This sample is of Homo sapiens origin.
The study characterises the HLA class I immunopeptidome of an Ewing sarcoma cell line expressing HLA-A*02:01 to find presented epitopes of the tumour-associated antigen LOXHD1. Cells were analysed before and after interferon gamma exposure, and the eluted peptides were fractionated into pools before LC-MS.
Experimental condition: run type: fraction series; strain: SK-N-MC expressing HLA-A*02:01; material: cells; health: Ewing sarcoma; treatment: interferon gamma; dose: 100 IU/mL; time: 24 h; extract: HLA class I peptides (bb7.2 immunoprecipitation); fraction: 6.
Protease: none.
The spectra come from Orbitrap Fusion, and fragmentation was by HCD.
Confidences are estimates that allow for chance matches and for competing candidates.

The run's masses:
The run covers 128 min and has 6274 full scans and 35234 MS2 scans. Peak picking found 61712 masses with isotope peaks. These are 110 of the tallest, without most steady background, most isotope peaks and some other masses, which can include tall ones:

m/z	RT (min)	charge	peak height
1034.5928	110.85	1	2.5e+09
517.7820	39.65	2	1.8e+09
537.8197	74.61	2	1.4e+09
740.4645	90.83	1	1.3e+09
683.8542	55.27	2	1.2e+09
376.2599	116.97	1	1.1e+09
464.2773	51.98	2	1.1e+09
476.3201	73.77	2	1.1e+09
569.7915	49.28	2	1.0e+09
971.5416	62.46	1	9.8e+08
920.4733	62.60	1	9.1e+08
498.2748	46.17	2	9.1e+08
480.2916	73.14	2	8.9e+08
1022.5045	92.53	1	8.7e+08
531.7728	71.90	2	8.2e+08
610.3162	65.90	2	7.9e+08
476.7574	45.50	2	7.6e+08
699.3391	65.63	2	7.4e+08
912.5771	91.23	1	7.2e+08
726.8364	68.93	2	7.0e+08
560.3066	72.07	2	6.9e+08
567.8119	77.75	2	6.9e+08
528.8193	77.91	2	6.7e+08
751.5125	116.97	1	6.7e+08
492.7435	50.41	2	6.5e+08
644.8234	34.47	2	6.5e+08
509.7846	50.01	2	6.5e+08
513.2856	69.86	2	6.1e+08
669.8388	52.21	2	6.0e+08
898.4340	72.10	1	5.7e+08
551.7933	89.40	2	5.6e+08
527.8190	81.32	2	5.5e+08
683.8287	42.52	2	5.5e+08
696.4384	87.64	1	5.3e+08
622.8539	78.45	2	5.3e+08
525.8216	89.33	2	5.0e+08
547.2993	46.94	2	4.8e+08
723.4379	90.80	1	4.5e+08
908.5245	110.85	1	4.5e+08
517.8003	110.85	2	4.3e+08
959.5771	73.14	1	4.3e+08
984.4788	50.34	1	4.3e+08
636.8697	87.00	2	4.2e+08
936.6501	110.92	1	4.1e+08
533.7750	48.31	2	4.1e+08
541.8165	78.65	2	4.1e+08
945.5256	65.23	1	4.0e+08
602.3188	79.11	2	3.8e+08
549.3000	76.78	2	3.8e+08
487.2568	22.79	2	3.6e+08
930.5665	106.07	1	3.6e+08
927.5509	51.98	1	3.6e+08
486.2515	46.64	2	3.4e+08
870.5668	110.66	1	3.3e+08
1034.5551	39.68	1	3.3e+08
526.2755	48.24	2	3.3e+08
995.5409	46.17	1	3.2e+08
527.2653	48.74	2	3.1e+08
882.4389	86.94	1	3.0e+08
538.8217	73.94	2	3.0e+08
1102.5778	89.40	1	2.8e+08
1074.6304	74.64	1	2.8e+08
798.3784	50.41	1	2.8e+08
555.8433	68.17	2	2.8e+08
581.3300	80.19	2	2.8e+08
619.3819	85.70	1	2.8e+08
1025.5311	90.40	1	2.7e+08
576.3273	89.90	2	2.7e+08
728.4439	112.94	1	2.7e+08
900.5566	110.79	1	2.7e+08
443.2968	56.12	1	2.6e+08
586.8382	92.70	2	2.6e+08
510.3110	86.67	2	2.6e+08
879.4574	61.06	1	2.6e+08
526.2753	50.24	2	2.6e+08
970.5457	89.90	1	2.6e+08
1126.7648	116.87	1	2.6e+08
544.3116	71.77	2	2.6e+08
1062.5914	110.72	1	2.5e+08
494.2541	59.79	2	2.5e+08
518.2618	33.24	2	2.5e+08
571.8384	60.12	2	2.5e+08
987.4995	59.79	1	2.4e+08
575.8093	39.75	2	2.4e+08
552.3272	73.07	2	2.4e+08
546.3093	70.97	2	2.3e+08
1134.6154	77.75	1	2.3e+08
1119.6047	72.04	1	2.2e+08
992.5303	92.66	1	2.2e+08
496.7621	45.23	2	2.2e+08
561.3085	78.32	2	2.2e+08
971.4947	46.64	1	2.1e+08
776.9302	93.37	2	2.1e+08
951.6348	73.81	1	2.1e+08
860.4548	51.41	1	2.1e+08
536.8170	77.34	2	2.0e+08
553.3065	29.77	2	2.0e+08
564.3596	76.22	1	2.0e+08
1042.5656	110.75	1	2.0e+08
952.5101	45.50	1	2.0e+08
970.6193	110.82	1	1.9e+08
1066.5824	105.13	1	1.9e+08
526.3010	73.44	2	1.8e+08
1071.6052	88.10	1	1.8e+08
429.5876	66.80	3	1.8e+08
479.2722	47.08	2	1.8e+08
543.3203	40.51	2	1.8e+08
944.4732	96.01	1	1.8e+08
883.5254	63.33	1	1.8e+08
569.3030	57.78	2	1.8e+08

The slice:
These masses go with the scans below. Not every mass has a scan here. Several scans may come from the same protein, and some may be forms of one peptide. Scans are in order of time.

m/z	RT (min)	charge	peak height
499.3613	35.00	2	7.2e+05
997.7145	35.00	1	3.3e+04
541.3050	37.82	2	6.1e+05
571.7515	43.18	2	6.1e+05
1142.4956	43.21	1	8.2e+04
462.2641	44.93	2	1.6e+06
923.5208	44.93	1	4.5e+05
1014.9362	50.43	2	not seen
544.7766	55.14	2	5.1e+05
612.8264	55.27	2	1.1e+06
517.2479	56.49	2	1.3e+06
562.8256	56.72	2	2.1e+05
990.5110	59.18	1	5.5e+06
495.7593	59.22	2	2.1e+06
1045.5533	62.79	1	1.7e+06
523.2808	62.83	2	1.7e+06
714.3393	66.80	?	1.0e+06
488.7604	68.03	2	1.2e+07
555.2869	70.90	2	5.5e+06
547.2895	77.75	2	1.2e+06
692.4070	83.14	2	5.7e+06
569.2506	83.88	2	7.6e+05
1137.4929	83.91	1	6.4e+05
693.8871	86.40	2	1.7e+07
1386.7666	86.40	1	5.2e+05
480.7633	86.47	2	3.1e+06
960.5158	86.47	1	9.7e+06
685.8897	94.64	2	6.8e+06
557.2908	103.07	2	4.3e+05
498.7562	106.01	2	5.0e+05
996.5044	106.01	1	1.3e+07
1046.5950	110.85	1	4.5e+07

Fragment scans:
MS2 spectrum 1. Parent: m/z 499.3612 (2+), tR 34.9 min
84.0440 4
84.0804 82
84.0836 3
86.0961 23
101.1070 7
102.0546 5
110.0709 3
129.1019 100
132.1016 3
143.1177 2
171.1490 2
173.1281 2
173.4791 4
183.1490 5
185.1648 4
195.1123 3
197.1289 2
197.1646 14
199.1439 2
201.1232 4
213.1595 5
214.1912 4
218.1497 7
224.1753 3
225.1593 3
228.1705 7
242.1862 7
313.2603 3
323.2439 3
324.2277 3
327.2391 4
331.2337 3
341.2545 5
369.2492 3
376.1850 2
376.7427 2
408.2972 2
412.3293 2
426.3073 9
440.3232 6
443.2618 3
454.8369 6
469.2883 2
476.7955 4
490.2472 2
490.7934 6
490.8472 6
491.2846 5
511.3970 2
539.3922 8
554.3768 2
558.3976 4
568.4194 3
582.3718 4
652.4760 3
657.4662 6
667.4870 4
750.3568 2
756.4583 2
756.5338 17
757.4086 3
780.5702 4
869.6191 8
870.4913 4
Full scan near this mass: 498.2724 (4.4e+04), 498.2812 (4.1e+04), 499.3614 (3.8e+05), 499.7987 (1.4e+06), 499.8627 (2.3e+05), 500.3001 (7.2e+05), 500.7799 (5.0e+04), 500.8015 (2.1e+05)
Sequence: KIVVKVLKA 0.99
From: Large ribosomal subunit protein eL34 (RPL34, P49207)
Annotated peaks: 84.0804 immonium K-NH3, 86.0961 immonium L/I, 101.1070 a1, 201.1232 y2-NH3, 214.1912 a2, 218.1497 y2, 224.1753 b2-H2O, 225.1593 b2-NH3, 242.1862 b2, 313.2603 a3, 323.2439 b3-H2O, 324.2277 b3-NH3, 327.2391 int. VVK, 331.2337 y3, 341.2545 b3, 412.3293 a4, 426.3073 int. VVKV, 440.3232 b4, 454.8369 b8++, 490.8472 precursor-NH3++, 558.3976 y5, 568.4194 b5, 657.4662 y6, 667.4870 b6, 756.5338 y7, 780.5702 b7, 869.6191 y8

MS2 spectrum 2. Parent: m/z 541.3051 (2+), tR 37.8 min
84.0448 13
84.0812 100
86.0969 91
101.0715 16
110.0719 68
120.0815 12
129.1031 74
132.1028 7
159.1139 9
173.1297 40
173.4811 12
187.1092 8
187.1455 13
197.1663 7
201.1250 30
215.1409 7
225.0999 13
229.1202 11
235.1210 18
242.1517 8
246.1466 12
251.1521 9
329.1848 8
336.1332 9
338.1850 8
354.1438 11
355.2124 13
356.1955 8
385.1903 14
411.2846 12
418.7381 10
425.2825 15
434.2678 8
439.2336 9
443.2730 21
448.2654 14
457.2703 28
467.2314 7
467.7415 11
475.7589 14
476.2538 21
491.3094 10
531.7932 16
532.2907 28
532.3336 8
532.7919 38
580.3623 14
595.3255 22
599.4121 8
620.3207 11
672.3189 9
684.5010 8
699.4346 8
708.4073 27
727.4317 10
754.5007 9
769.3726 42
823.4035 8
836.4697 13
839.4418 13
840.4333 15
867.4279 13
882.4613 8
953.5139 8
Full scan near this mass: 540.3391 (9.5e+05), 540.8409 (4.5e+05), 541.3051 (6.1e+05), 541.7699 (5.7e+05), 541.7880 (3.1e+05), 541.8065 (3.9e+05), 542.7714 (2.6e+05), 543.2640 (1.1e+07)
Sequence: KLESHLQNL 0.99
From: Methylcytosine dioxygenase TET2 (TET2, Q6N021)
Annotated peaks: 84.0448 immonium E-H2O, 84.0812 immonium K-NH3, 86.0969 immonium L/I, 101.0715 immonium Q, 110.0719 immonium H, 132.1028 y1, 229.1202 y2-NH3, 246.1466 y2, 336.1332 int. ESH-H2O, 338.1850 int. SHL, 354.1438 int. ESH, 356.1955 y6++, 418.7381 b7++, 467.2314 int. LESH, 475.7589 b8++, 532.7919 precursor-NH3++, 595.3255 b5, 708.4073 b6, 823.4035 y7-NH3, 836.4697 b7, 840.4333 y7, 953.5139 y8

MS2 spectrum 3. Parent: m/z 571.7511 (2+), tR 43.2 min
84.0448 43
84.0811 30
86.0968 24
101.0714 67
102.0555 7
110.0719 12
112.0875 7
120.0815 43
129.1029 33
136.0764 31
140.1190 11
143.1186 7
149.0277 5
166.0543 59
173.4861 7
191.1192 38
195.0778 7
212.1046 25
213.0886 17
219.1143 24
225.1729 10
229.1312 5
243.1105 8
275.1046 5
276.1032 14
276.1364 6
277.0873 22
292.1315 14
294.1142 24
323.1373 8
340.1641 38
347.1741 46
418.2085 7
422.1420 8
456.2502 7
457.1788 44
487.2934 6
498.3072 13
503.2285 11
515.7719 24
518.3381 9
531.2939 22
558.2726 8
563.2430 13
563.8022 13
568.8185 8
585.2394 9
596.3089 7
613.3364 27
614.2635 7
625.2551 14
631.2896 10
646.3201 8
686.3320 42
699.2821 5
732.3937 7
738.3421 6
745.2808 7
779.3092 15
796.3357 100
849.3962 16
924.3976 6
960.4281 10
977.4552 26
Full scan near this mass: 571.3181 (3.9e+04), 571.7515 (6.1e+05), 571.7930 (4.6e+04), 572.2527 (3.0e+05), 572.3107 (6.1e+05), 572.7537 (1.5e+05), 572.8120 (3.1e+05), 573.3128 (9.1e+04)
Sequence: AFQPNQYQM(ox) 0.99
From: 5'-3' exoribonuclease 2 (XRN2, Q9H0D6)
Annotated peaks: 84.0448 immonium Q-NH3, 101.0714 immonium Q, 102.0555 y1-CH4SO, 120.0815 immonium F, 136.0764 immonium Y, 166.0543 y1, 191.1192 a2, 212.1046 int. PN, 219.1143 b2, 243.1105 int. NQ, 276.1032 y2-H2O, 276.1364 int. FQ, 277.0873 y2-NH3, 292.1315 int. QY, 294.1142 y2, 340.1641 int. QPN, 347.1741 b3, 457.1788 y3, 503.2285 int. PNQY, 558.2726 b5, 563.2430 precursor-NH3++, 585.2394 y4, 631.2896 int. PNQYQ, 686.3320 b6, 699.2821 y5, 779.3092 y6-NH3, 796.3357 y6, 849.3962 b7, 924.3976 y7, 960.4281 b8-NH3, 977.4552 b8
Likely interfering peptide: RLLDDNREL (2+), giving 498.3072 b4, 531.2939 y4, 613.3364 b5, 646.3201 y5

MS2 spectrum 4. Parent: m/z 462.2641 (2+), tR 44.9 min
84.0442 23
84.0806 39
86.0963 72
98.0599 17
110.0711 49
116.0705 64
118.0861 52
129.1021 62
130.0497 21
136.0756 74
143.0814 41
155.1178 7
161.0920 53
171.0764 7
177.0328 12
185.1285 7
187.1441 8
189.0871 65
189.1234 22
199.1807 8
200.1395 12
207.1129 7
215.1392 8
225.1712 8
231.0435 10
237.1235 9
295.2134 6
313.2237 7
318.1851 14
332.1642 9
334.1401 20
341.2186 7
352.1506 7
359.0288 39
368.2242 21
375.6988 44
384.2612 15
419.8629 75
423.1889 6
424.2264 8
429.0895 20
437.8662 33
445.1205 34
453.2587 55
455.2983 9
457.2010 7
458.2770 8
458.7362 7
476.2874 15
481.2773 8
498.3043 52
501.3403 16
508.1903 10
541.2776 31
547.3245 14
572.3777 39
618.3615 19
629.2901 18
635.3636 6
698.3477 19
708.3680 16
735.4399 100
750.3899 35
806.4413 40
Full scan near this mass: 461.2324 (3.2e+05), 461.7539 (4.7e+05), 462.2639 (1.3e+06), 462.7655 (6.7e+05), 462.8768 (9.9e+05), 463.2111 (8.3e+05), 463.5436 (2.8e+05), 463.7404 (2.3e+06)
Sequence: STYAKLAAV 0.98
From: Vesicle-trafficking protein SEC22b (SEC22B, O75396)
Annotated peaks: 84.0806 immonium K-NH3, 86.0963 immonium L/I, 118.0861 y1, 136.0756 immonium Y, 161.0920 a2, 171.0764 b2-H2O, 189.0871 b2, 189.1234 y2, 313.2237 int. AKL, 334.1401 b3-H2O, 352.1506 b3, 368.2242 y7++, 384.2612 int. AKLA, 423.1889 b4, 453.2587 precursor-H2O++, 476.2874 int. YAKL, 501.3403 y5, 572.3777 y6, 735.4399 y7, 806.4413 b8

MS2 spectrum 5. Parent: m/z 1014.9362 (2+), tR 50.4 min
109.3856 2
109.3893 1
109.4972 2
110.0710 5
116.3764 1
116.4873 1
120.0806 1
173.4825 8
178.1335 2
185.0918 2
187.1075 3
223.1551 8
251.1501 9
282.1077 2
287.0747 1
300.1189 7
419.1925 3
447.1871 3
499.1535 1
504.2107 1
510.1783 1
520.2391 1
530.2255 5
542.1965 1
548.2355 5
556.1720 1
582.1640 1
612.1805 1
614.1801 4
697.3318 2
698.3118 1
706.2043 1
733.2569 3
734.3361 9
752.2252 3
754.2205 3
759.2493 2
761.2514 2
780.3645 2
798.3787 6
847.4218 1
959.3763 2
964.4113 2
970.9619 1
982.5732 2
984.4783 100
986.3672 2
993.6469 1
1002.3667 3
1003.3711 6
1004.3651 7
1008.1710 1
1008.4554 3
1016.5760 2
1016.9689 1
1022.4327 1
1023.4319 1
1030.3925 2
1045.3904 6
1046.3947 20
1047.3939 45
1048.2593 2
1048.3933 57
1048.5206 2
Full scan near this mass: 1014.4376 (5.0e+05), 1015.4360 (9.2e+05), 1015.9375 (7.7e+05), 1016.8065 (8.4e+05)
Sequence: no peptide assigned

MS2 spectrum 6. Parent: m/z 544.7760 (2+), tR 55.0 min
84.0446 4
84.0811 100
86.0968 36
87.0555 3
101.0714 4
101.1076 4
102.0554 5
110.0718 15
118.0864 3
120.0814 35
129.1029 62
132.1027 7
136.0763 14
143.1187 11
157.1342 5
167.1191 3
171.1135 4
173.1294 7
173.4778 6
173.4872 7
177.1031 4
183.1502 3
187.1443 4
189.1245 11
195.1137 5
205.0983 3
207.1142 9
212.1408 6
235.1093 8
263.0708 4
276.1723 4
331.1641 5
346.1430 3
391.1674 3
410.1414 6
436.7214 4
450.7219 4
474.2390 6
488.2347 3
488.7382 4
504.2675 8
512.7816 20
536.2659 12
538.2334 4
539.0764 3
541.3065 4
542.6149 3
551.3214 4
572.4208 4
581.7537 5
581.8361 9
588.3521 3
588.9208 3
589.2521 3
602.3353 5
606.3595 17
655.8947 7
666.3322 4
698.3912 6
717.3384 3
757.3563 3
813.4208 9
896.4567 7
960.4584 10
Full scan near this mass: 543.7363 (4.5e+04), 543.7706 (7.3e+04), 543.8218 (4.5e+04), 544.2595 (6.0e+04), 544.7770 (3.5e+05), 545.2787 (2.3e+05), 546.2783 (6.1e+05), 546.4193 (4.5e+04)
Sequence: KM(ox)DFKSFGL 0.99
From: Ectopic P granules protein 5 homolog (EPG5, Q9HCE0)
Annotated peaks: 84.0811 immonium K-NH3, 86.0968 immonium L/I, 101.1076 a1, 120.0814 immonium F, 132.1027 y1, 171.1135 y2-H2O, 189.1245 y2, 212.1408 b2-CH4SO, 391.1674 b3, 410.1414 int. M(ox)DF, 450.7219 b7++, 474.2390 b4-CH4SO, 512.7816 precursor-CH4SO++, 536.2659 precursor-NH3++, 538.2334 b4, 551.3214 y5, 602.3353 b5-CH4SO, 666.3322 b5, 698.3912 y6, 813.4208 y7, 896.4567 y8-CH4SO, 960.4584 y8

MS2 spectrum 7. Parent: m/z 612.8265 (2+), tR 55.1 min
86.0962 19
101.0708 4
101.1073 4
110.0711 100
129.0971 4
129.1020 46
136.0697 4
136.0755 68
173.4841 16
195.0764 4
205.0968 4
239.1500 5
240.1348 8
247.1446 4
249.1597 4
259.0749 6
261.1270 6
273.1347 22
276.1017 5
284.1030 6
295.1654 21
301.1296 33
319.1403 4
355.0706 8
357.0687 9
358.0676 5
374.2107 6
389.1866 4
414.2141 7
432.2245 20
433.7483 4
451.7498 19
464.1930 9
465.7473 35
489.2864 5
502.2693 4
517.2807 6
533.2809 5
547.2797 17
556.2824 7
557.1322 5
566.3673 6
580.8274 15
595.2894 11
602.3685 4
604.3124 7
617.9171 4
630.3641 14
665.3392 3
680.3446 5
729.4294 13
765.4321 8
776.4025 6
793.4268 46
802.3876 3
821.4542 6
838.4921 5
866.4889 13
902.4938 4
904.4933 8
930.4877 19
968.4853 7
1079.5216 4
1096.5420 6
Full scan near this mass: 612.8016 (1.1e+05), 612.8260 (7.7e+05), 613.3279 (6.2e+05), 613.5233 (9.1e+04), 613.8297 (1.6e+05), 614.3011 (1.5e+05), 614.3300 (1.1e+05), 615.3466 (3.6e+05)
Sequence: KMEKLYLHY 0.99
From: Pericentrin (PCNT, O95613)
Annotated peaks: 86.0962 immonium L/I, 101.1073 a1, 110.0711 immonium H, 136.0755 immonium Y, 301.1296 y2-H2O, 319.1403 y2, 389.1866 b3, 414.2141 y3-H2O, 432.2245 y3, 489.2864 a4, 502.2693 int. MEKL, 517.2807 b4, 595.2894 y4, 602.3685 a5, 604.3124 precursor-NH3++, 630.3641 b5, 765.4321 a6, 776.4025 b6-NH3, 793.4268 b6, 1079.5216 y8-NH3, 1096.5420 y8

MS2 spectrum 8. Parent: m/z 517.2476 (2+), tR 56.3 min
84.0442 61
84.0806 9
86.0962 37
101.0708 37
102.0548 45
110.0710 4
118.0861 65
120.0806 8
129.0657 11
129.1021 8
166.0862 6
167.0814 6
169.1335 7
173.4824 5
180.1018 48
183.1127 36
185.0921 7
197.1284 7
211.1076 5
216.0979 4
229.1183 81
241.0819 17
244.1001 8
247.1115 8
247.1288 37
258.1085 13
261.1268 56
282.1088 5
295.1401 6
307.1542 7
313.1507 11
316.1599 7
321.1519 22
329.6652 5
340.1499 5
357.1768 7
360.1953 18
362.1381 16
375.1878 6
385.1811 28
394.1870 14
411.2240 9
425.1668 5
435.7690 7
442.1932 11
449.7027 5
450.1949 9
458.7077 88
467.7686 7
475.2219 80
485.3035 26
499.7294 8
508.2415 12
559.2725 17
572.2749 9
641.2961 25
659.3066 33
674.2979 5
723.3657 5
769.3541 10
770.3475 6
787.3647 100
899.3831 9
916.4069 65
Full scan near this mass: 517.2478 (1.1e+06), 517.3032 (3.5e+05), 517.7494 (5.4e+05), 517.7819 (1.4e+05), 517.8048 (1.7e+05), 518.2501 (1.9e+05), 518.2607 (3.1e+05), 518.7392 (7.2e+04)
Sequence: LM(ox)VDPSQEV 0.99
From: FACT complex subunit SPT16 (SUPT16H, Q9Y5B9)
Annotated peaks: 84.0442 immonium E-H2O, 86.0962 immonium L/I, 101.0708 immonium Q, 102.0548 immonium E, 118.0861 y1, 167.0814 int. PS-H2O, 185.0921 int. PS, 197.1284 b2-CH4SO, 216.0979 int. SQ, 229.1183 y2-H2O, 247.1115 int. M(ox)V, 247.1288 y2, 258.1085 int. QE, 261.1268 b2, 295.1401 int. PSQ-H2O, 313.1507 int. PSQ, 357.1768 y3-H2O, 360.1953 b3, 362.1381 int. M(ox)VD, 375.1878 y3, 411.2240 b4-CH4SO, 442.1932 int. PSQE, 475.2219 b4, 508.2415 precursor-H2O++, 559.2725 y5, 572.2749 b5, 641.2961 b6-H2O, 659.3066 b6, 674.2979 y6, 723.3657 b7-CH4SO, 769.3541 b7-H2O, 787.3647 b7, 899.3831 b8-NH3, 916.4069 b8

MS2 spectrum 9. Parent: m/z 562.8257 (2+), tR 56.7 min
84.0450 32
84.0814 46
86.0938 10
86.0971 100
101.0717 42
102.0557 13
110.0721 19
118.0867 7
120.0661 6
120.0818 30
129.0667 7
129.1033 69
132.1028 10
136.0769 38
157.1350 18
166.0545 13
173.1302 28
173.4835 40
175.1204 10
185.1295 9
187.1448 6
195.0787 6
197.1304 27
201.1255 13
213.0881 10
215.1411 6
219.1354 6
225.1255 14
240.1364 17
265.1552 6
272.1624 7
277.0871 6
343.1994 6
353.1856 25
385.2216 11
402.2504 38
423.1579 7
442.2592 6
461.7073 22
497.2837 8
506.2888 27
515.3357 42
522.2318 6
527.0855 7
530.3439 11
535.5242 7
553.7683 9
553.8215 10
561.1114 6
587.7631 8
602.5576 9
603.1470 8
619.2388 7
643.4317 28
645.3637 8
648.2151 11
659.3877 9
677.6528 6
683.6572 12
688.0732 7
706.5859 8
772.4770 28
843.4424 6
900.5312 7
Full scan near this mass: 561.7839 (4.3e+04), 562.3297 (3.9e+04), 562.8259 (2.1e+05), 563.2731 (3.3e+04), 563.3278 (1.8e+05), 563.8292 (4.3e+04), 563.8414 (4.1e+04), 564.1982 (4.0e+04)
Sequence: (pyro)-QLQEKLNRL 0.99
From: Pericentrin (PCNT, O95613)
Annotated peaks: 84.0450 a1, 84.0814 immonium K-NH3, 86.0971 immonium L/I, 101.0717 immonium Q, 102.0557 immonium E, 132.1028 y1, 197.1304 a2, 225.1255 b2, 353.1856 b3, 385.2216 y3-NH3, 402.2504 y3, 442.2592 y7-NH3++, 497.2837 b8++, 515.3357 y4, 553.8215 precursor-H2O++, 643.4317 y5, 772.4770 y6, 900.5312 y7

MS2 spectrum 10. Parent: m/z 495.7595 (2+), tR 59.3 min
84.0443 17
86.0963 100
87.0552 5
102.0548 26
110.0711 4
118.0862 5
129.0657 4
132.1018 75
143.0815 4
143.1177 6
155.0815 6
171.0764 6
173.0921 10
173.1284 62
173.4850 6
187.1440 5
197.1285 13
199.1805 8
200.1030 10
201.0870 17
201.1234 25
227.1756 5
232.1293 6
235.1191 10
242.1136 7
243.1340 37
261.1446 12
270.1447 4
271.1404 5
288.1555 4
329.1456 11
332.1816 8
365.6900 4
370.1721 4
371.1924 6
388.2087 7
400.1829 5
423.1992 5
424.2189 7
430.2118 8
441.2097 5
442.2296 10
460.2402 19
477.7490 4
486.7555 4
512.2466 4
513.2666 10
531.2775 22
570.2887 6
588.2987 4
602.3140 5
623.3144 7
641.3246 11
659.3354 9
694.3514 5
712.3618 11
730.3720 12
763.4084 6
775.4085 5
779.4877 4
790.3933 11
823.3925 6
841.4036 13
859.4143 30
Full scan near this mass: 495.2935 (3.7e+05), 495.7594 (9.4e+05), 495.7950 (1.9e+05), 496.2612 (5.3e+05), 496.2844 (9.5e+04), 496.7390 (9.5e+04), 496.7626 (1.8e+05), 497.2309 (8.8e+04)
Sequence: SLSTAAGAAEL 0.99
From: Interferon regulatory factor 2-binding protein 2 (IRF2BP2, Q7Z5L9)
Annotated peaks: 84.0443 immonium E-H2O, 86.0963 immonium L/I, 102.0548 immonium E, 129.0657 int. AG, 132.1018 y1, 143.0815 int. AA, 155.0815 int. TA-H2O, 173.0921 int. TA, 173.1284 a2, 200.1030 int. AAG, 201.0870 int. AE, 201.1234 b2, 243.1340 y2-H2O, 261.1446 y2, 270.1447 b3-H2O, 271.1404 int. AAGA, 288.1555 b3, 329.1456 int. GAAE, 332.1816 y3, 371.1924 b4-H2O, 442.2296 b5-H2O, 460.2402 b5, 486.7555 precursor-H2O++, 513.2666 b6-H2O, 531.2775 b6, 570.2887 b7-H2O, 588.2987 b7, 602.3140 y7, 641.3246 b8-H2O, 659.3354 b8, 712.3618 b9-H2O, 730.3720 b9, 790.3933 y9, 841.4036 b10-H2O, 859.4143 b10

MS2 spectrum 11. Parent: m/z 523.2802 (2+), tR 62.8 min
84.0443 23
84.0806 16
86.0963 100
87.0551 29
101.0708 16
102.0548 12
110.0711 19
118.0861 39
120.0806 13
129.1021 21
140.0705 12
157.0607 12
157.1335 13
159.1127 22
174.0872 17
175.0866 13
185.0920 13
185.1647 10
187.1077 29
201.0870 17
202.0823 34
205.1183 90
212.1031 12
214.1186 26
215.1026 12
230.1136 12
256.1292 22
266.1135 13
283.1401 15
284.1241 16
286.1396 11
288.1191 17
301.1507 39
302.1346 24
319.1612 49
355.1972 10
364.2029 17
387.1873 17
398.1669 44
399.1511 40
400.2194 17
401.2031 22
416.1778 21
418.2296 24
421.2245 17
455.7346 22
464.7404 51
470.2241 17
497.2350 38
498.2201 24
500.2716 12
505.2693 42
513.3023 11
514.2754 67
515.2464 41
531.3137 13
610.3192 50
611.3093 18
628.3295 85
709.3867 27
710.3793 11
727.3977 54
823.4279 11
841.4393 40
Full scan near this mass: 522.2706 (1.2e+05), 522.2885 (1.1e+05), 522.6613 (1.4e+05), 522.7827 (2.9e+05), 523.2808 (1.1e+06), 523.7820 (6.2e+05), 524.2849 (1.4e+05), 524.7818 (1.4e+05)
Sequence: QTADVIVNSV 0.99
From: Protein mono-ADP-ribosyltransferase PARP9 (PARP9, Q8IXQ6)
Annotated peaks: 84.0443 immonium Q-NH3, 86.0963 immonium L/I, 87.0551 immonium N, 101.0708 a1, 118.0861 y1, 174.0872 int. NS-CO, 187.1077 y2-H2O, 202.0823 int. NS, 205.1183 y2, 212.1031 b2-H2O, 214.1186 int. VN, 215.1026 int. DV, 230.1136 b2, 283.1401 b3-H2O, 284.1241 b3-NH3, 286.1396 int. ADV, 288.1191 int. TAD, 301.1507 b3, 302.1346 y3-NH3, 319.1612 y3, 387.1873 int. TADV, 398.1669 b4-H2O, 399.1511 b4-NH3, 400.2194 y4-H2O, 401.2031 y4-NH3, 416.1778 b4, 418.2296 y4, 497.2350 b5-H2O, 498.2201 b5-NH3, 513.3023 y5-H2O, 514.2754 precursor-H2O++, 515.2464 b5, 531.3137 y5, 610.3192 b6-H2O, 611.3093 b6-NH3, 628.3295 b6, 709.3867 b7-H2O, 727.3977 b7, 823.4279 b8-H2O, 841.4393 b8

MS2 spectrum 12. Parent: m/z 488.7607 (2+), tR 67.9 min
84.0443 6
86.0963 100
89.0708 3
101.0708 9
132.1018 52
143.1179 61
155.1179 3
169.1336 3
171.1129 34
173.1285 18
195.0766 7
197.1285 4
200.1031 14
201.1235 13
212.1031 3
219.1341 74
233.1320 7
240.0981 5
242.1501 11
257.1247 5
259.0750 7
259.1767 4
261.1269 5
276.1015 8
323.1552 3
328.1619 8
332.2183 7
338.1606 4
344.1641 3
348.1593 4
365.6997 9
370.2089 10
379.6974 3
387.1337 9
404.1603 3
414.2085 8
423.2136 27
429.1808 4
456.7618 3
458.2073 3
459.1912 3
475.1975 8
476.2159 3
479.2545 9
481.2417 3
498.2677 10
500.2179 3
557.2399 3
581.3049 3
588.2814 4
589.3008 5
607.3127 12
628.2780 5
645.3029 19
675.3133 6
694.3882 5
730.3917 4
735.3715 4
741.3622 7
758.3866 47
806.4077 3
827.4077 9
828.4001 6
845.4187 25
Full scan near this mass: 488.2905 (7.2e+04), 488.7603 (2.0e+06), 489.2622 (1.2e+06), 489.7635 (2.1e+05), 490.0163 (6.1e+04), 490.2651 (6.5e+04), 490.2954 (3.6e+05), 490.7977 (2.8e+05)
Sequence: GLAQQM(ox)ISL 0.99
From: DNA repair protein RAD51 homolog 3 (RAD51C, O43502)
Annotated peaks: 84.0443 immonium Q-NH3, 86.0963 immonium L/I, 101.0708 immonium Q, 132.1018 y1, 143.1179 a2, 171.1129 b2, 200.1031 int. AQ, 201.1235 y2-H2O, 219.1341 y2, 233.1320 int. M(ox)I-CO, 242.1501 b3, 257.1247 int. QQ, 261.1269 int. M(ox)I, 276.1015 int. QM(ox), 328.1619 int. AQQ, 332.2183 y3, 348.1593 int. M(ox)IS, 370.2089 b4, 404.1603 int. QQM(ox), 456.7618 precursor-CH4SO++, 475.1975 int. AQQM(ox), 476.2159 int. QM(ox)IS, 479.2545 y4, 481.2417 b5-NH3, 498.2677 b5, 581.3049 b6-CH4SO, 589.3008 y5-H2O, 607.3127 y5, 628.2780 b6-NH3, 645.3029 b6, 694.3882 b7-CH4SO, 730.3917 a7, 735.3715 y6, 741.3622 b7-NH3, 758.3866 b7, 806.4077 y7, 827.4077 b8-H2O, 828.4001 b8-NH3, 845.4187 b8

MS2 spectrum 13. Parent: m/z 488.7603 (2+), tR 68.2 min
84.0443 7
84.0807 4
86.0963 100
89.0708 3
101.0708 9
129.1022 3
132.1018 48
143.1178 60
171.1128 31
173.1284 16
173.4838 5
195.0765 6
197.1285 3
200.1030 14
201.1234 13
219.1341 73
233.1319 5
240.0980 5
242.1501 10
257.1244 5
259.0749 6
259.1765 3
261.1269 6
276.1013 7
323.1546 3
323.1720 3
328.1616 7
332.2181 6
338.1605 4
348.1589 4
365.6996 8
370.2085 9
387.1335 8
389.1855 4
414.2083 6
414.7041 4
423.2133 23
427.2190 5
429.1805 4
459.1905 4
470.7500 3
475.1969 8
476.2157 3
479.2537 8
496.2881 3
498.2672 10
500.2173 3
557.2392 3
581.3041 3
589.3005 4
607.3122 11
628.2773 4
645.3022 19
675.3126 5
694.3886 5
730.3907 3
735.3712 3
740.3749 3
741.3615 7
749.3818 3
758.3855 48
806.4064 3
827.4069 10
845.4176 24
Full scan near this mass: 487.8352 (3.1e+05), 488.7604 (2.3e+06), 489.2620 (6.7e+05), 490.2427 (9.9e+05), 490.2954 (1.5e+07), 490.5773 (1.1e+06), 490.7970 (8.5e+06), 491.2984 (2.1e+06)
Same precursor as scan 12 and at about the same time. The peaks in common include scan 12's b8, y1, y2, y3, y4, y5, y6 and y7.
Sequence: GLAQQM(ox)ISL 0.99
From: DNA repair protein RAD51 homolog 3 (RAD51C, O43502)
Annotated peaks: 84.0443 immonium Q-NH3, 86.0963 immonium L/I, 101.0708 immonium Q, 132.1018 y1, 143.1178 a2, 171.1128 b2, 200.1030 int. AQ, 201.1234 y2-H2O, 219.1341 y2, 233.1319 int. M(ox)I-CO, 242.1501 b3, 257.1244 int. QQ, 261.1269 int. M(ox)I, 276.1013 int. QM(ox), 328.1616 int. AQQ, 332.2181 y3, 348.1589 int. M(ox)IS, 370.2085 b4, 389.1855 int. QM(ox)I, 475.1969 int. AQQM(ox), 476.2157 int. QM(ox)IS, 479.2537 y4, 498.2672 b5, 581.3041 b6-CH4SO, 589.3005 y5-H2O, 607.3122 y5, 628.2773 b6-NH3, 645.3022 b6, 694.3886 b7-CH4SO, 730.3907 a7, 735.3712 y6, 740.3749 b7-H2O, 741.3615 b7-NH3, 758.3855 b7, 806.4064 y7, 827.4069 b8-H2O, 845.4176 b8

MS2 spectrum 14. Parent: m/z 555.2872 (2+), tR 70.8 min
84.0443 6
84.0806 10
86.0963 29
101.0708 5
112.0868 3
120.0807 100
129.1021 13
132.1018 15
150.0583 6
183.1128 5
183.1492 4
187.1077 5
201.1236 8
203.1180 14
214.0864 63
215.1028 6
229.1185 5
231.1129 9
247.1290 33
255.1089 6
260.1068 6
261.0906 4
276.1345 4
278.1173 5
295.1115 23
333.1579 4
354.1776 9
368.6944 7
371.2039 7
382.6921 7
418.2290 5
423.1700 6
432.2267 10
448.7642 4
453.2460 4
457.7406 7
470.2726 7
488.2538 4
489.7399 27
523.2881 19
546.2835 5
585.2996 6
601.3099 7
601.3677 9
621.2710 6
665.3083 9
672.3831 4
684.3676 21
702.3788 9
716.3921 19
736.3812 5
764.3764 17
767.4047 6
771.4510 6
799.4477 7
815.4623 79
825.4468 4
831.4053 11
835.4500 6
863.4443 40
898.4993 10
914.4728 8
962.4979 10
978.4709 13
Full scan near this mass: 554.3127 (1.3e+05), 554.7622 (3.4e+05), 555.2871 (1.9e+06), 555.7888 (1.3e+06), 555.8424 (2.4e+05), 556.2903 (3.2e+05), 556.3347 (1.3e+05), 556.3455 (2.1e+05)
Sequence: FM(ox)VDRVVDL 0.99
From: DNA repair protein RAD51 homolog 3 (RAD51C, O43502)
Annotated peaks: 86.0963 immonium L/I, 112.0868 immonium R-NH3, 120.0807 immonium F, 132.1018 y1, 187.1077 int. VD-CO, 215.1028 int. VD, 229.1185 y2-H2O, 231.1129 b2-CH4SO, 247.1290 y2, 295.1115 b2, 333.1579 b5++, 371.2039 int. VDR, 382.6921 b6++, 432.2267 b7++, 470.2726 int. VDRV, 489.7399 b8++, 523.2881 precursor-CH4SO++, 546.2835 precursor-H2O++, 601.3099 b5-CH4SO, 601.3677 y5, 665.3083 b5, 716.3921 y6, 736.3812 a6, 764.3764 b6, 799.4477 b7-CH4SO, 815.4623 y7, 835.4500 a7, 863.4443 b7, 898.4993 y8-CH4SO, 914.4728 b8-CH4SO, 962.4979 y8, 978.4709 b8

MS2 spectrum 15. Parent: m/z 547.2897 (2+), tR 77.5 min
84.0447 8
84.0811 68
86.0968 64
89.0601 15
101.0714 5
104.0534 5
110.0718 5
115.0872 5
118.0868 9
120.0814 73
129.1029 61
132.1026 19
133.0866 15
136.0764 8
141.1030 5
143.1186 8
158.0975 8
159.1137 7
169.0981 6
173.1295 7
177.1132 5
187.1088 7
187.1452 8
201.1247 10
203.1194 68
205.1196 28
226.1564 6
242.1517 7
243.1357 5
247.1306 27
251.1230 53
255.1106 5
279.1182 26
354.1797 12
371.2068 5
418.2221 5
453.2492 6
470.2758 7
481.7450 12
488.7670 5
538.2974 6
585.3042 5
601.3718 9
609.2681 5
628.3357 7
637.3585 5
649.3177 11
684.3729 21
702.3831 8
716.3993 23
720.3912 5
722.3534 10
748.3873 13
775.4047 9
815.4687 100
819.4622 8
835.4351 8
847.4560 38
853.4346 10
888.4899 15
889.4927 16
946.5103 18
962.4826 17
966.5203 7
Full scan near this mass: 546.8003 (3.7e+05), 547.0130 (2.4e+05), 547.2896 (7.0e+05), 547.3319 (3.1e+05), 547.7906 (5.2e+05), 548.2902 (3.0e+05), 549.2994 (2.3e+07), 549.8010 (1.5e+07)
Compared with scan 14, the neutral mass is about 15.99 Da lighter. The peaks in common include scan 14's y1, y2, y5, y6 and y7. Moved by the same mass: scan 14's b2 to 279.1182, b5 to 649.3177, b6 to 748.3873, b7 to 847.4560, b8 to 962.4826.
Sequence: FMVDRVVDL 0.99
From: DNA repair protein RAD51 homolog 3 (RAD51C, O43502)
Annotated peaks: 86.0968 immonium L/I, 104.0534 immonium M, 120.0814 immonium F, 132.1026 y1, 247.1306 y2, 251.1230 a2, 279.1182 b2, 371.2068 int. VDR, 470.2758 int. VDRV, 481.7450 b8++, 601.3718 y5, 649.3177 b5, 716.3993 y6, 720.3912 a6, 748.3873 b6, 815.4687 y7, 819.4622 a7, 847.4560 b7, 946.5103 y8, 962.4826 b8

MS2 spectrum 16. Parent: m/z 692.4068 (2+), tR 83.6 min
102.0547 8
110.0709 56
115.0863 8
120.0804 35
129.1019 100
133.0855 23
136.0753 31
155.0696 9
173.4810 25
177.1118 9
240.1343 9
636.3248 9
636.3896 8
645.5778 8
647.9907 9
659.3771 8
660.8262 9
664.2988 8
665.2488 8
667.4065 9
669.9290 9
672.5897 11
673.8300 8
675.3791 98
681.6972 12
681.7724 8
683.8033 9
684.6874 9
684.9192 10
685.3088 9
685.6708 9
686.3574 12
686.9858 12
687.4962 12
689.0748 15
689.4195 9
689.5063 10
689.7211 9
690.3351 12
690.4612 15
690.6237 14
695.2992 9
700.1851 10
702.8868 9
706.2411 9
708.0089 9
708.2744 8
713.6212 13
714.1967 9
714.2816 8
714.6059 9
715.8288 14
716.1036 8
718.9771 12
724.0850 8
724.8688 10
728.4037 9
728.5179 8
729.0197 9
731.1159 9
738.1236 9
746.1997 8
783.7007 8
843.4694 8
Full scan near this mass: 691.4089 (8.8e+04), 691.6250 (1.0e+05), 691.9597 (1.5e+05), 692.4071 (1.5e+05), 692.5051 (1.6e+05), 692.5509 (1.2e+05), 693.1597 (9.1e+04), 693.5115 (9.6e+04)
Sequence: no reliable match

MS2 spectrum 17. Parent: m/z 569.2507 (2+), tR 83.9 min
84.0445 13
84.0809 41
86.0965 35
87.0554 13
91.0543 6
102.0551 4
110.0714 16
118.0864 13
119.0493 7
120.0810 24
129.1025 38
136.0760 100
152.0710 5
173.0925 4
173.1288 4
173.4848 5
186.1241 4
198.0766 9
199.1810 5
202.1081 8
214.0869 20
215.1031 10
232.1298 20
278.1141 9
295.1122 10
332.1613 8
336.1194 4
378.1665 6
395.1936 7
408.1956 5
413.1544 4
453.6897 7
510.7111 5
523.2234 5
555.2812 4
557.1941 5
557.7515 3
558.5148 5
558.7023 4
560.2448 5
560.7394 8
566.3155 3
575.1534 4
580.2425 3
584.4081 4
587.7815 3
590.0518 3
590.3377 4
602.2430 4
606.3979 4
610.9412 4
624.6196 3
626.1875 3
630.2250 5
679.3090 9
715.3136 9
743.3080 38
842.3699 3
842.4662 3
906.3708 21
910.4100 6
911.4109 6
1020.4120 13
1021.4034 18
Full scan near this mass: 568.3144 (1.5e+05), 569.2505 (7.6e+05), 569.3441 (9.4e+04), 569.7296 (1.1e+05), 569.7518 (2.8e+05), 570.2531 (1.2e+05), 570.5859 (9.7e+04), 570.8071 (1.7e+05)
Sequence: FM(ox)IDGYYNV 0.99
From: E3 ubiquitin-protein ligase RNF139 (RNF139, Q8WU17)
Annotated peaks: 86.0965 immonium L/I, 87.0554 immonium N, 118.0864 y1, 120.0810 immonium F, 136.0760 immonium Y, 215.1031 y2-NH3, 232.1298 y2, 278.1141 int. YN, 295.1122 b2, 336.1194 int. DGY, 378.1665 y3-NH3, 395.1936 y3, 408.1956 b3, 523.2234 b4, 560.2448 precursor-H2O++, 560.7394 precursor-NH3++, 580.2425 b5, 679.3090 b6-CH4SO, 715.3136 a6, 743.3080 b6, 842.3699 b7-CH4SO, 906.3708 b7, 1020.4120 b8

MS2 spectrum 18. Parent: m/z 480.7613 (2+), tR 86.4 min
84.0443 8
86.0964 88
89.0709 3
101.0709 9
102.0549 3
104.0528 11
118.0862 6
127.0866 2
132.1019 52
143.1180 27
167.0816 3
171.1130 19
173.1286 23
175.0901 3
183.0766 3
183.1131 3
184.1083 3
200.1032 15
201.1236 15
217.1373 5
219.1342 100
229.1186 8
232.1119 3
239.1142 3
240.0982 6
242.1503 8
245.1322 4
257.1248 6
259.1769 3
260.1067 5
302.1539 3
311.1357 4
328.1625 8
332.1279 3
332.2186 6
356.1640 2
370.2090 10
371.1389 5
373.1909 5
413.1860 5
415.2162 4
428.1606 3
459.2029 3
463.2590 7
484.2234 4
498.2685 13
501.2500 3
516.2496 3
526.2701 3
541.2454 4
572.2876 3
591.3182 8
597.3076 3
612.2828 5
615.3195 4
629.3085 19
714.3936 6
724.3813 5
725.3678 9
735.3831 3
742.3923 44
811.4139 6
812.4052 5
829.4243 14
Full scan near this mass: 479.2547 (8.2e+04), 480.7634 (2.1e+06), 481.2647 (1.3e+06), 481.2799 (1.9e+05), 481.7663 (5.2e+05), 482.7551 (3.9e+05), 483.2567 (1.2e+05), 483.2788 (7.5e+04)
Relative to scan 13, this peptide measures about 16.00 Da lighter. The peaks in common include scan 13's b2, b3, b4, b5, y1, y2 and y3. Shifted by that mass: scan 13's b6 to 629.3085, b7 to 742.3923, b8 to 829.4243, y4 to 463.2590, y5 to 591.3182.
Sequence: GLAQQMISL 0.99
From: DNA repair protein RAD51 homolog 3 (RAD51C, O43502)
Annotated peaks: 84.0443 immonium Q-NH3, 86.0964 immonium L/I, 101.0709 immonium Q, 104.0528 immonium M, 132.1019 y1, 143.1180 a2, 171.1130 b2, 200.1032 int. AQ, 201.1236 y2-H2O, 217.1373 int. MI-CO, 219.1342 y2, 232.1119 int. QM-CO, 242.1503 b3, 245.1322 int. MI, 257.1248 int. QQ, 260.1067 int. QM, 328.1625 int. AQQ, 332.2186 y3, 370.2090 b4, 373.1909 int. QMI, 459.2029 int. AQQM, 463.2590 y4, 498.2685 b5, 501.2500 int. QQMI, 591.3182 y5, 612.2828 b6-NH3, 629.3085 b6, 714.3936 a7, 724.3813 b7-H2O, 725.3678 b7-NH3, 742.3923 b7, 811.4139 b8-H2O, 812.4052 b8-NH3, 829.4243 b8

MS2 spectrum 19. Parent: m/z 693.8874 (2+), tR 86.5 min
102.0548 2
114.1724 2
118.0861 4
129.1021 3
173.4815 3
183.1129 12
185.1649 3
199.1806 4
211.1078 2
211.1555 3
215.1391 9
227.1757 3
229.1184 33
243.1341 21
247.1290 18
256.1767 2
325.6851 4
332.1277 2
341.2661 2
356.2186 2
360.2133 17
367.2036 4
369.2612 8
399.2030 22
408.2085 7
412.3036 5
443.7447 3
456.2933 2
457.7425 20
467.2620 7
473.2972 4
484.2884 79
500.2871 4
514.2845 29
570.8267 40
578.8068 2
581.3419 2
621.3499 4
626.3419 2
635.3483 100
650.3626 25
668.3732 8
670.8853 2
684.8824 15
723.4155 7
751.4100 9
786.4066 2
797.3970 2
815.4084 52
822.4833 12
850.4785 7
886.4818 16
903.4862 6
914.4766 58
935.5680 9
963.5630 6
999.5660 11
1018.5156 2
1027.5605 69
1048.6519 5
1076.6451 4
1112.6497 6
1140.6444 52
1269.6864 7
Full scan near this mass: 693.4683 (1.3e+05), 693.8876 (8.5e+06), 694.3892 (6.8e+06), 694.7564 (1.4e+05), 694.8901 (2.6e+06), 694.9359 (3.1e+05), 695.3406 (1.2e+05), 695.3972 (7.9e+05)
Sequence: RVLDPSM(ox)VILEV 0.99
From: Anaphase-promoting complex subunit 2 (ANAPC2, Q9UJX6)
Annotated peaks: 102.0548 immonium E, 118.0861 y1, 199.1806 int. IL-CO, 215.1391 int. LE-CO, 227.1757 int. IL, 229.1184 y2-H2O, 243.1341 int. LE, 247.1290 y2, 256.1767 b2, 325.6851 b6-H2O++, 332.1277 int. PSM(ox), 341.2661 a3, 356.2186 int. ILE, 360.2133 y3, 369.2612 b3, 399.2030 b7-H2O++, 408.2085 b7++, 456.2933 a4, 457.7425 b8++, 467.2620 b4-NH3, 473.2972 y4, 484.2884 b4, 514.2845 b9++, 570.8267 b10++, 581.3419 b5, 626.3419 b11-H2O++, 635.3483 b11++, 650.3626 b6-H2O, 668.3732 b6, 684.8824 precursor-H2O++, 751.4100 b7-CH4SO, 797.3970 b7-H2O, 815.4084 b7, 850.4785 b8-CH4SO, 886.4818 a8, 903.4862 y8, 914.4766 b8, 963.5630 b9-CH4SO, 999.5660 a9, 1018.5156 y9, 1027.5605 b9, 1076.6451 b10-CH4SO, 1112.6497 a10, 1140.6444 b10, 1269.6864 b11

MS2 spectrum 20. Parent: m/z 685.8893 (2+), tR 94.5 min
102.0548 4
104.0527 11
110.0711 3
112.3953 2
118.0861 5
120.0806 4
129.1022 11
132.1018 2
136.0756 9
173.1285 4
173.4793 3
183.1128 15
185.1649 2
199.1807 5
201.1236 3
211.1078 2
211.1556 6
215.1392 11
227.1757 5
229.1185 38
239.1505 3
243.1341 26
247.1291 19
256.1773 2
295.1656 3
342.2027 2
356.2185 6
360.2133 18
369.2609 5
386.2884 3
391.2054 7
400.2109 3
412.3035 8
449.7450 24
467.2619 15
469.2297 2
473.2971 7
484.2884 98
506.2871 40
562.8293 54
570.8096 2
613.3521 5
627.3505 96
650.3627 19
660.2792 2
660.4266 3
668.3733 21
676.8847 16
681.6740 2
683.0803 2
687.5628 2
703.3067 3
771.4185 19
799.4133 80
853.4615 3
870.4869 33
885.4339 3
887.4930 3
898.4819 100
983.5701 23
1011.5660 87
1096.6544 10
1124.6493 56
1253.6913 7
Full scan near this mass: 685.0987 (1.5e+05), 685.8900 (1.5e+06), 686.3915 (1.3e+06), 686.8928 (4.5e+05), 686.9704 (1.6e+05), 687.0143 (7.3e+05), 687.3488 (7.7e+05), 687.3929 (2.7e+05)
Against scan 19, the neutral mass is about 16.00 Da lighter. The peaks in common include that scan's b2, b3, b4, b6, y1, y2, y3 and y4. Moved by the same mass, divided by the ion's charge: scan 19's b7 to 799.4133, b7++ to 400.2109, b8 to 898.4819, b8++ to 449.7450, b9 to 1011.5660.
Sequence: RVLDPSMVILEV 0.99
From: Anaphase-promoting complex subunit 2 (ANAPC2, Q9UJX6)
Annotated peaks: 102.0548 immonium E, 104.0527 immonium M, 118.0861 y1, 199.1807 int. IL-CO, 215.1392 int. LE-CO, 227.1757 int. IL, 229.1185 y2-H2O, 239.1505 b2-NH3, 243.1341 int. LE, 247.1291 y2, 256.1773 b2, 342.2027 y3-H2O, 356.2185 int. ILE, 360.2133 y3, 369.2609 b3, 391.2054 b7-H2O++, 400.2109 b7++, 449.7450 b8++, 467.2619 b4-NH3, 473.2971 y4, 484.2884 b4, 506.2871 b9++, 562.8293 b10++, 627.3505 b11++, 650.3627 b6-H2O, 668.3733 b6, 676.8847 precursor-H2O++, 771.4185 a7, 799.4133 b7, 870.4869 a8, 887.4930 y8, 898.4819 b8, 983.5701 a9, 1011.5660 b9, 1096.6544 a10, 1124.6493 b10, 1253.6913 b11

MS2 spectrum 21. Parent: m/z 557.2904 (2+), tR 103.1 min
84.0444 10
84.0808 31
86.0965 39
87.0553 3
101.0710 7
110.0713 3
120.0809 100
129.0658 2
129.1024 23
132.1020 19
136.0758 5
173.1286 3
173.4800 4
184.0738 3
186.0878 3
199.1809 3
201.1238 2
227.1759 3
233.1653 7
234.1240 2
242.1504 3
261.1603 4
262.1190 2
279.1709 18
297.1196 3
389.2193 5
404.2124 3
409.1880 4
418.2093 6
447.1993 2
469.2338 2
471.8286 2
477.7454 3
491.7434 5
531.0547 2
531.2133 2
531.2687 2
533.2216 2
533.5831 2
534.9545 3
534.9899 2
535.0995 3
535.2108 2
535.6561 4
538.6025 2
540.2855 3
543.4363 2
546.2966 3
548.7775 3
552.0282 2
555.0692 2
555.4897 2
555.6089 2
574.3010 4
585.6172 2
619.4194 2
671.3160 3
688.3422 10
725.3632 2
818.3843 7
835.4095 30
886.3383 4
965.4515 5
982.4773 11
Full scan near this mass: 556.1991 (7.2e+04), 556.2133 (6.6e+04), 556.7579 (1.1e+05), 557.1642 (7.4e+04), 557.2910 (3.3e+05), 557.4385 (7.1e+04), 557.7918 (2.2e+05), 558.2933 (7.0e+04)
Sequence: FLQGQNFFL 0.99
From: Alpha-mannosidase 2C1 (MAN2C1, Q9NTJ4)
Annotated peaks: 84.0444 immonium Q-NH3, 86.0965 immonium L/I, 87.0553 immonium N, 101.0710 immonium Q, 120.0809 immonium F, 132.1020 y1, 186.0878 int. QG, 233.1653 a2, 234.1240 int. NF-CO, 242.1504 int. LQ, 261.1603 b2, 262.1190 int. NF, 279.1709 y2, 389.2193 b3, 409.1880 int. NFF, 447.1993 int. GQNF, 540.2855 y4, 548.7775 precursor-NH3++, 574.3010 b5, 671.3160 b6-NH3, 688.3422 b6, 725.3632 y6, 818.3843 b7-NH3, 835.4095 b7, 965.4515 b8-NH3, 982.4773 b8

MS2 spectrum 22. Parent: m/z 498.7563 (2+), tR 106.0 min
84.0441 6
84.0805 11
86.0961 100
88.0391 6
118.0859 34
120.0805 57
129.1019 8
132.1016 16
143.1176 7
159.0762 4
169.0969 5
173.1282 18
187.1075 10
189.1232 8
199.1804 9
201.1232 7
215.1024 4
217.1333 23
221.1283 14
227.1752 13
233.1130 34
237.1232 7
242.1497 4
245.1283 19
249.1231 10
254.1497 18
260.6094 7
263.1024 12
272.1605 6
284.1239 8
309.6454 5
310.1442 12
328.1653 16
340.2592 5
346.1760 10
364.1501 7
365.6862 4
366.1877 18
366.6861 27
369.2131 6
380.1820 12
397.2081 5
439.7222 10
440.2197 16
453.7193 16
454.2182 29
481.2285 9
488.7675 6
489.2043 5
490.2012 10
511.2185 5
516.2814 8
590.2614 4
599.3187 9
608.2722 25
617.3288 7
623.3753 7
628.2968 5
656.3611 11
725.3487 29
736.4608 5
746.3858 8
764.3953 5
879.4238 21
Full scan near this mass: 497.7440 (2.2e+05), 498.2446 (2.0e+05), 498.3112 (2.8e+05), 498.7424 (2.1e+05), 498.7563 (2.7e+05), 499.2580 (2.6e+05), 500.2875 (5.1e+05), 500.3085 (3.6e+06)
Sequence: ASLPFTFDV 0.99
From: 5'-3' exoribonuclease 2 (XRN2, Q9H0D6)
Annotated peaks: 86.0961 immonium L/I, 88.0391 immonium D, 118.0859 y1, 120.0805 immonium F, 159.0762 b2, 173.1282 int. SL-CO, 201.1232 int. SL, 215.1024 y2-H2O, 217.1333 int. PF-CO, 221.1283 int. FT-CO, 233.1130 y2, 245.1283 int. PF, 249.1231 int. FT, 254.1497 b3-H2O, 263.1024 int. FD, 272.1605 b3, 328.1653 int. PFT-H2O, 346.1760 int. PFT, 364.1501 int. TFD, 369.2131 b4, 380.1820 y3, 481.2285 y4, 511.2185 int. FTFD, 516.2814 b5, 599.3187 b6-H2O, 608.2722 int. PFTFD, 617.3288 b6, 628.2968 y5, 725.3487 y6, 746.3858 b7-H2O, 764.3953 b7, 879.4238 b8

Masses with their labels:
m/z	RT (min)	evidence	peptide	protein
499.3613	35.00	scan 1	KIVVKVLKA	RPL34
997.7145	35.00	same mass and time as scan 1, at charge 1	KIVVKVLKA	RPL34
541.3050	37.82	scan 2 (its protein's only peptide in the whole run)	KLESHLQNL	TET2 (rests on one peptide)
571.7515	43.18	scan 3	AFQPNQYQM(ox)	XRN2
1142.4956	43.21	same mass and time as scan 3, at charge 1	AFQPNQYQM(ox)	XRN2
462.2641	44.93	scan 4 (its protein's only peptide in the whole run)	STYAKLAAV	SEC22B (rests on one peptide)
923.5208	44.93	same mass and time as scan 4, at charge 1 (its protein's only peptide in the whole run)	STYAKLAAV	SEC22B (rests on one peptide)
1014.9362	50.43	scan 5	unknown	-
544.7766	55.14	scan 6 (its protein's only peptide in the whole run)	KM(ox)DFKSFGL	EPG5 (rests on one peptide)
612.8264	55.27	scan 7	KMEKLYLHY	PCNT
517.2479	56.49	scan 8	LM(ox)VDPSQEV	SUPT16H
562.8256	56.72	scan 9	(pyro)-QLQEKLNRL	PCNT
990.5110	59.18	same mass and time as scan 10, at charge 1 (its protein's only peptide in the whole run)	SLSTAAGAAEL	IRF2BP2 (rests on one peptide)
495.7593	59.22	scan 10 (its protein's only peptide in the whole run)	SLSTAAGAAEL	IRF2BP2 (rests on one peptide)
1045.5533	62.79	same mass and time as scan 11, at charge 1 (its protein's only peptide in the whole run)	QTADVIVNSV	PARP9 (rests on one peptide)
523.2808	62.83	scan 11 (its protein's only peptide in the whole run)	QTADVIVNSV	PARP9 (rests on one peptide)
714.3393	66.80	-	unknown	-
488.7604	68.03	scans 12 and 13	GLAQQM(ox)ISL	RAD51C
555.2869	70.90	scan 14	FM(ox)VDRVVDL	RAD51C
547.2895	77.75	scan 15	FMVDRVVDL	RAD51C
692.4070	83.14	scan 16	unknown	-
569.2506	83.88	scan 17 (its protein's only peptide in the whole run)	FM(ox)IDGYYNV	RNF139 (rests on one peptide)
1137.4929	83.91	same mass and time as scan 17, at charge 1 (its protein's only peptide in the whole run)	FM(ox)IDGYYNV	RNF139 (rests on one peptide)
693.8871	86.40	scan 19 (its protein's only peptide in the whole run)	RVLDPSM(ox)VILEV	ANAPC2 (rests on one peptide)
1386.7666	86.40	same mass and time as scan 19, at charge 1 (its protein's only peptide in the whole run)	RVLDPSM(ox)VILEV	ANAPC2 (rests on one peptide)
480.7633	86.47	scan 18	GLAQQMISL	RAD51C
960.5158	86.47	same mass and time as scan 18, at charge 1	GLAQQMISL	RAD51C
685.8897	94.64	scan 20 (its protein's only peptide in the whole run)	RVLDPSMVILEV	ANAPC2 (rests on one peptide)
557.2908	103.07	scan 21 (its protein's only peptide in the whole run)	FLQGQNFFL	MAN2C1 (rests on one peptide)
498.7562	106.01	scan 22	ASLPFTFDV	XRN2
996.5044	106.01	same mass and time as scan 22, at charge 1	ASLPFTFDV	XRN2
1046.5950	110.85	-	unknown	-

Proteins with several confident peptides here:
- Scans 3 and 22: 2 peptides of 5'-3' exoribonuclease 2 (XRN2, Q9H0D6). These scans cover residues 320-328 and 903-911 of its 950 residues.
- Scans 7 and 9: 2 peptides of Pericentrin (PCNT, O95613). These scans cover residues 2072-2080 and 3131-3139 of its 3336 residues.
- Scans 12, 13, 14, 15 and 18: 2 peptides of DNA repair protein RAD51 homolog 3 (RAD51C, O43502). These scans cover residues 164-172 and 264-272 of its 376 residues.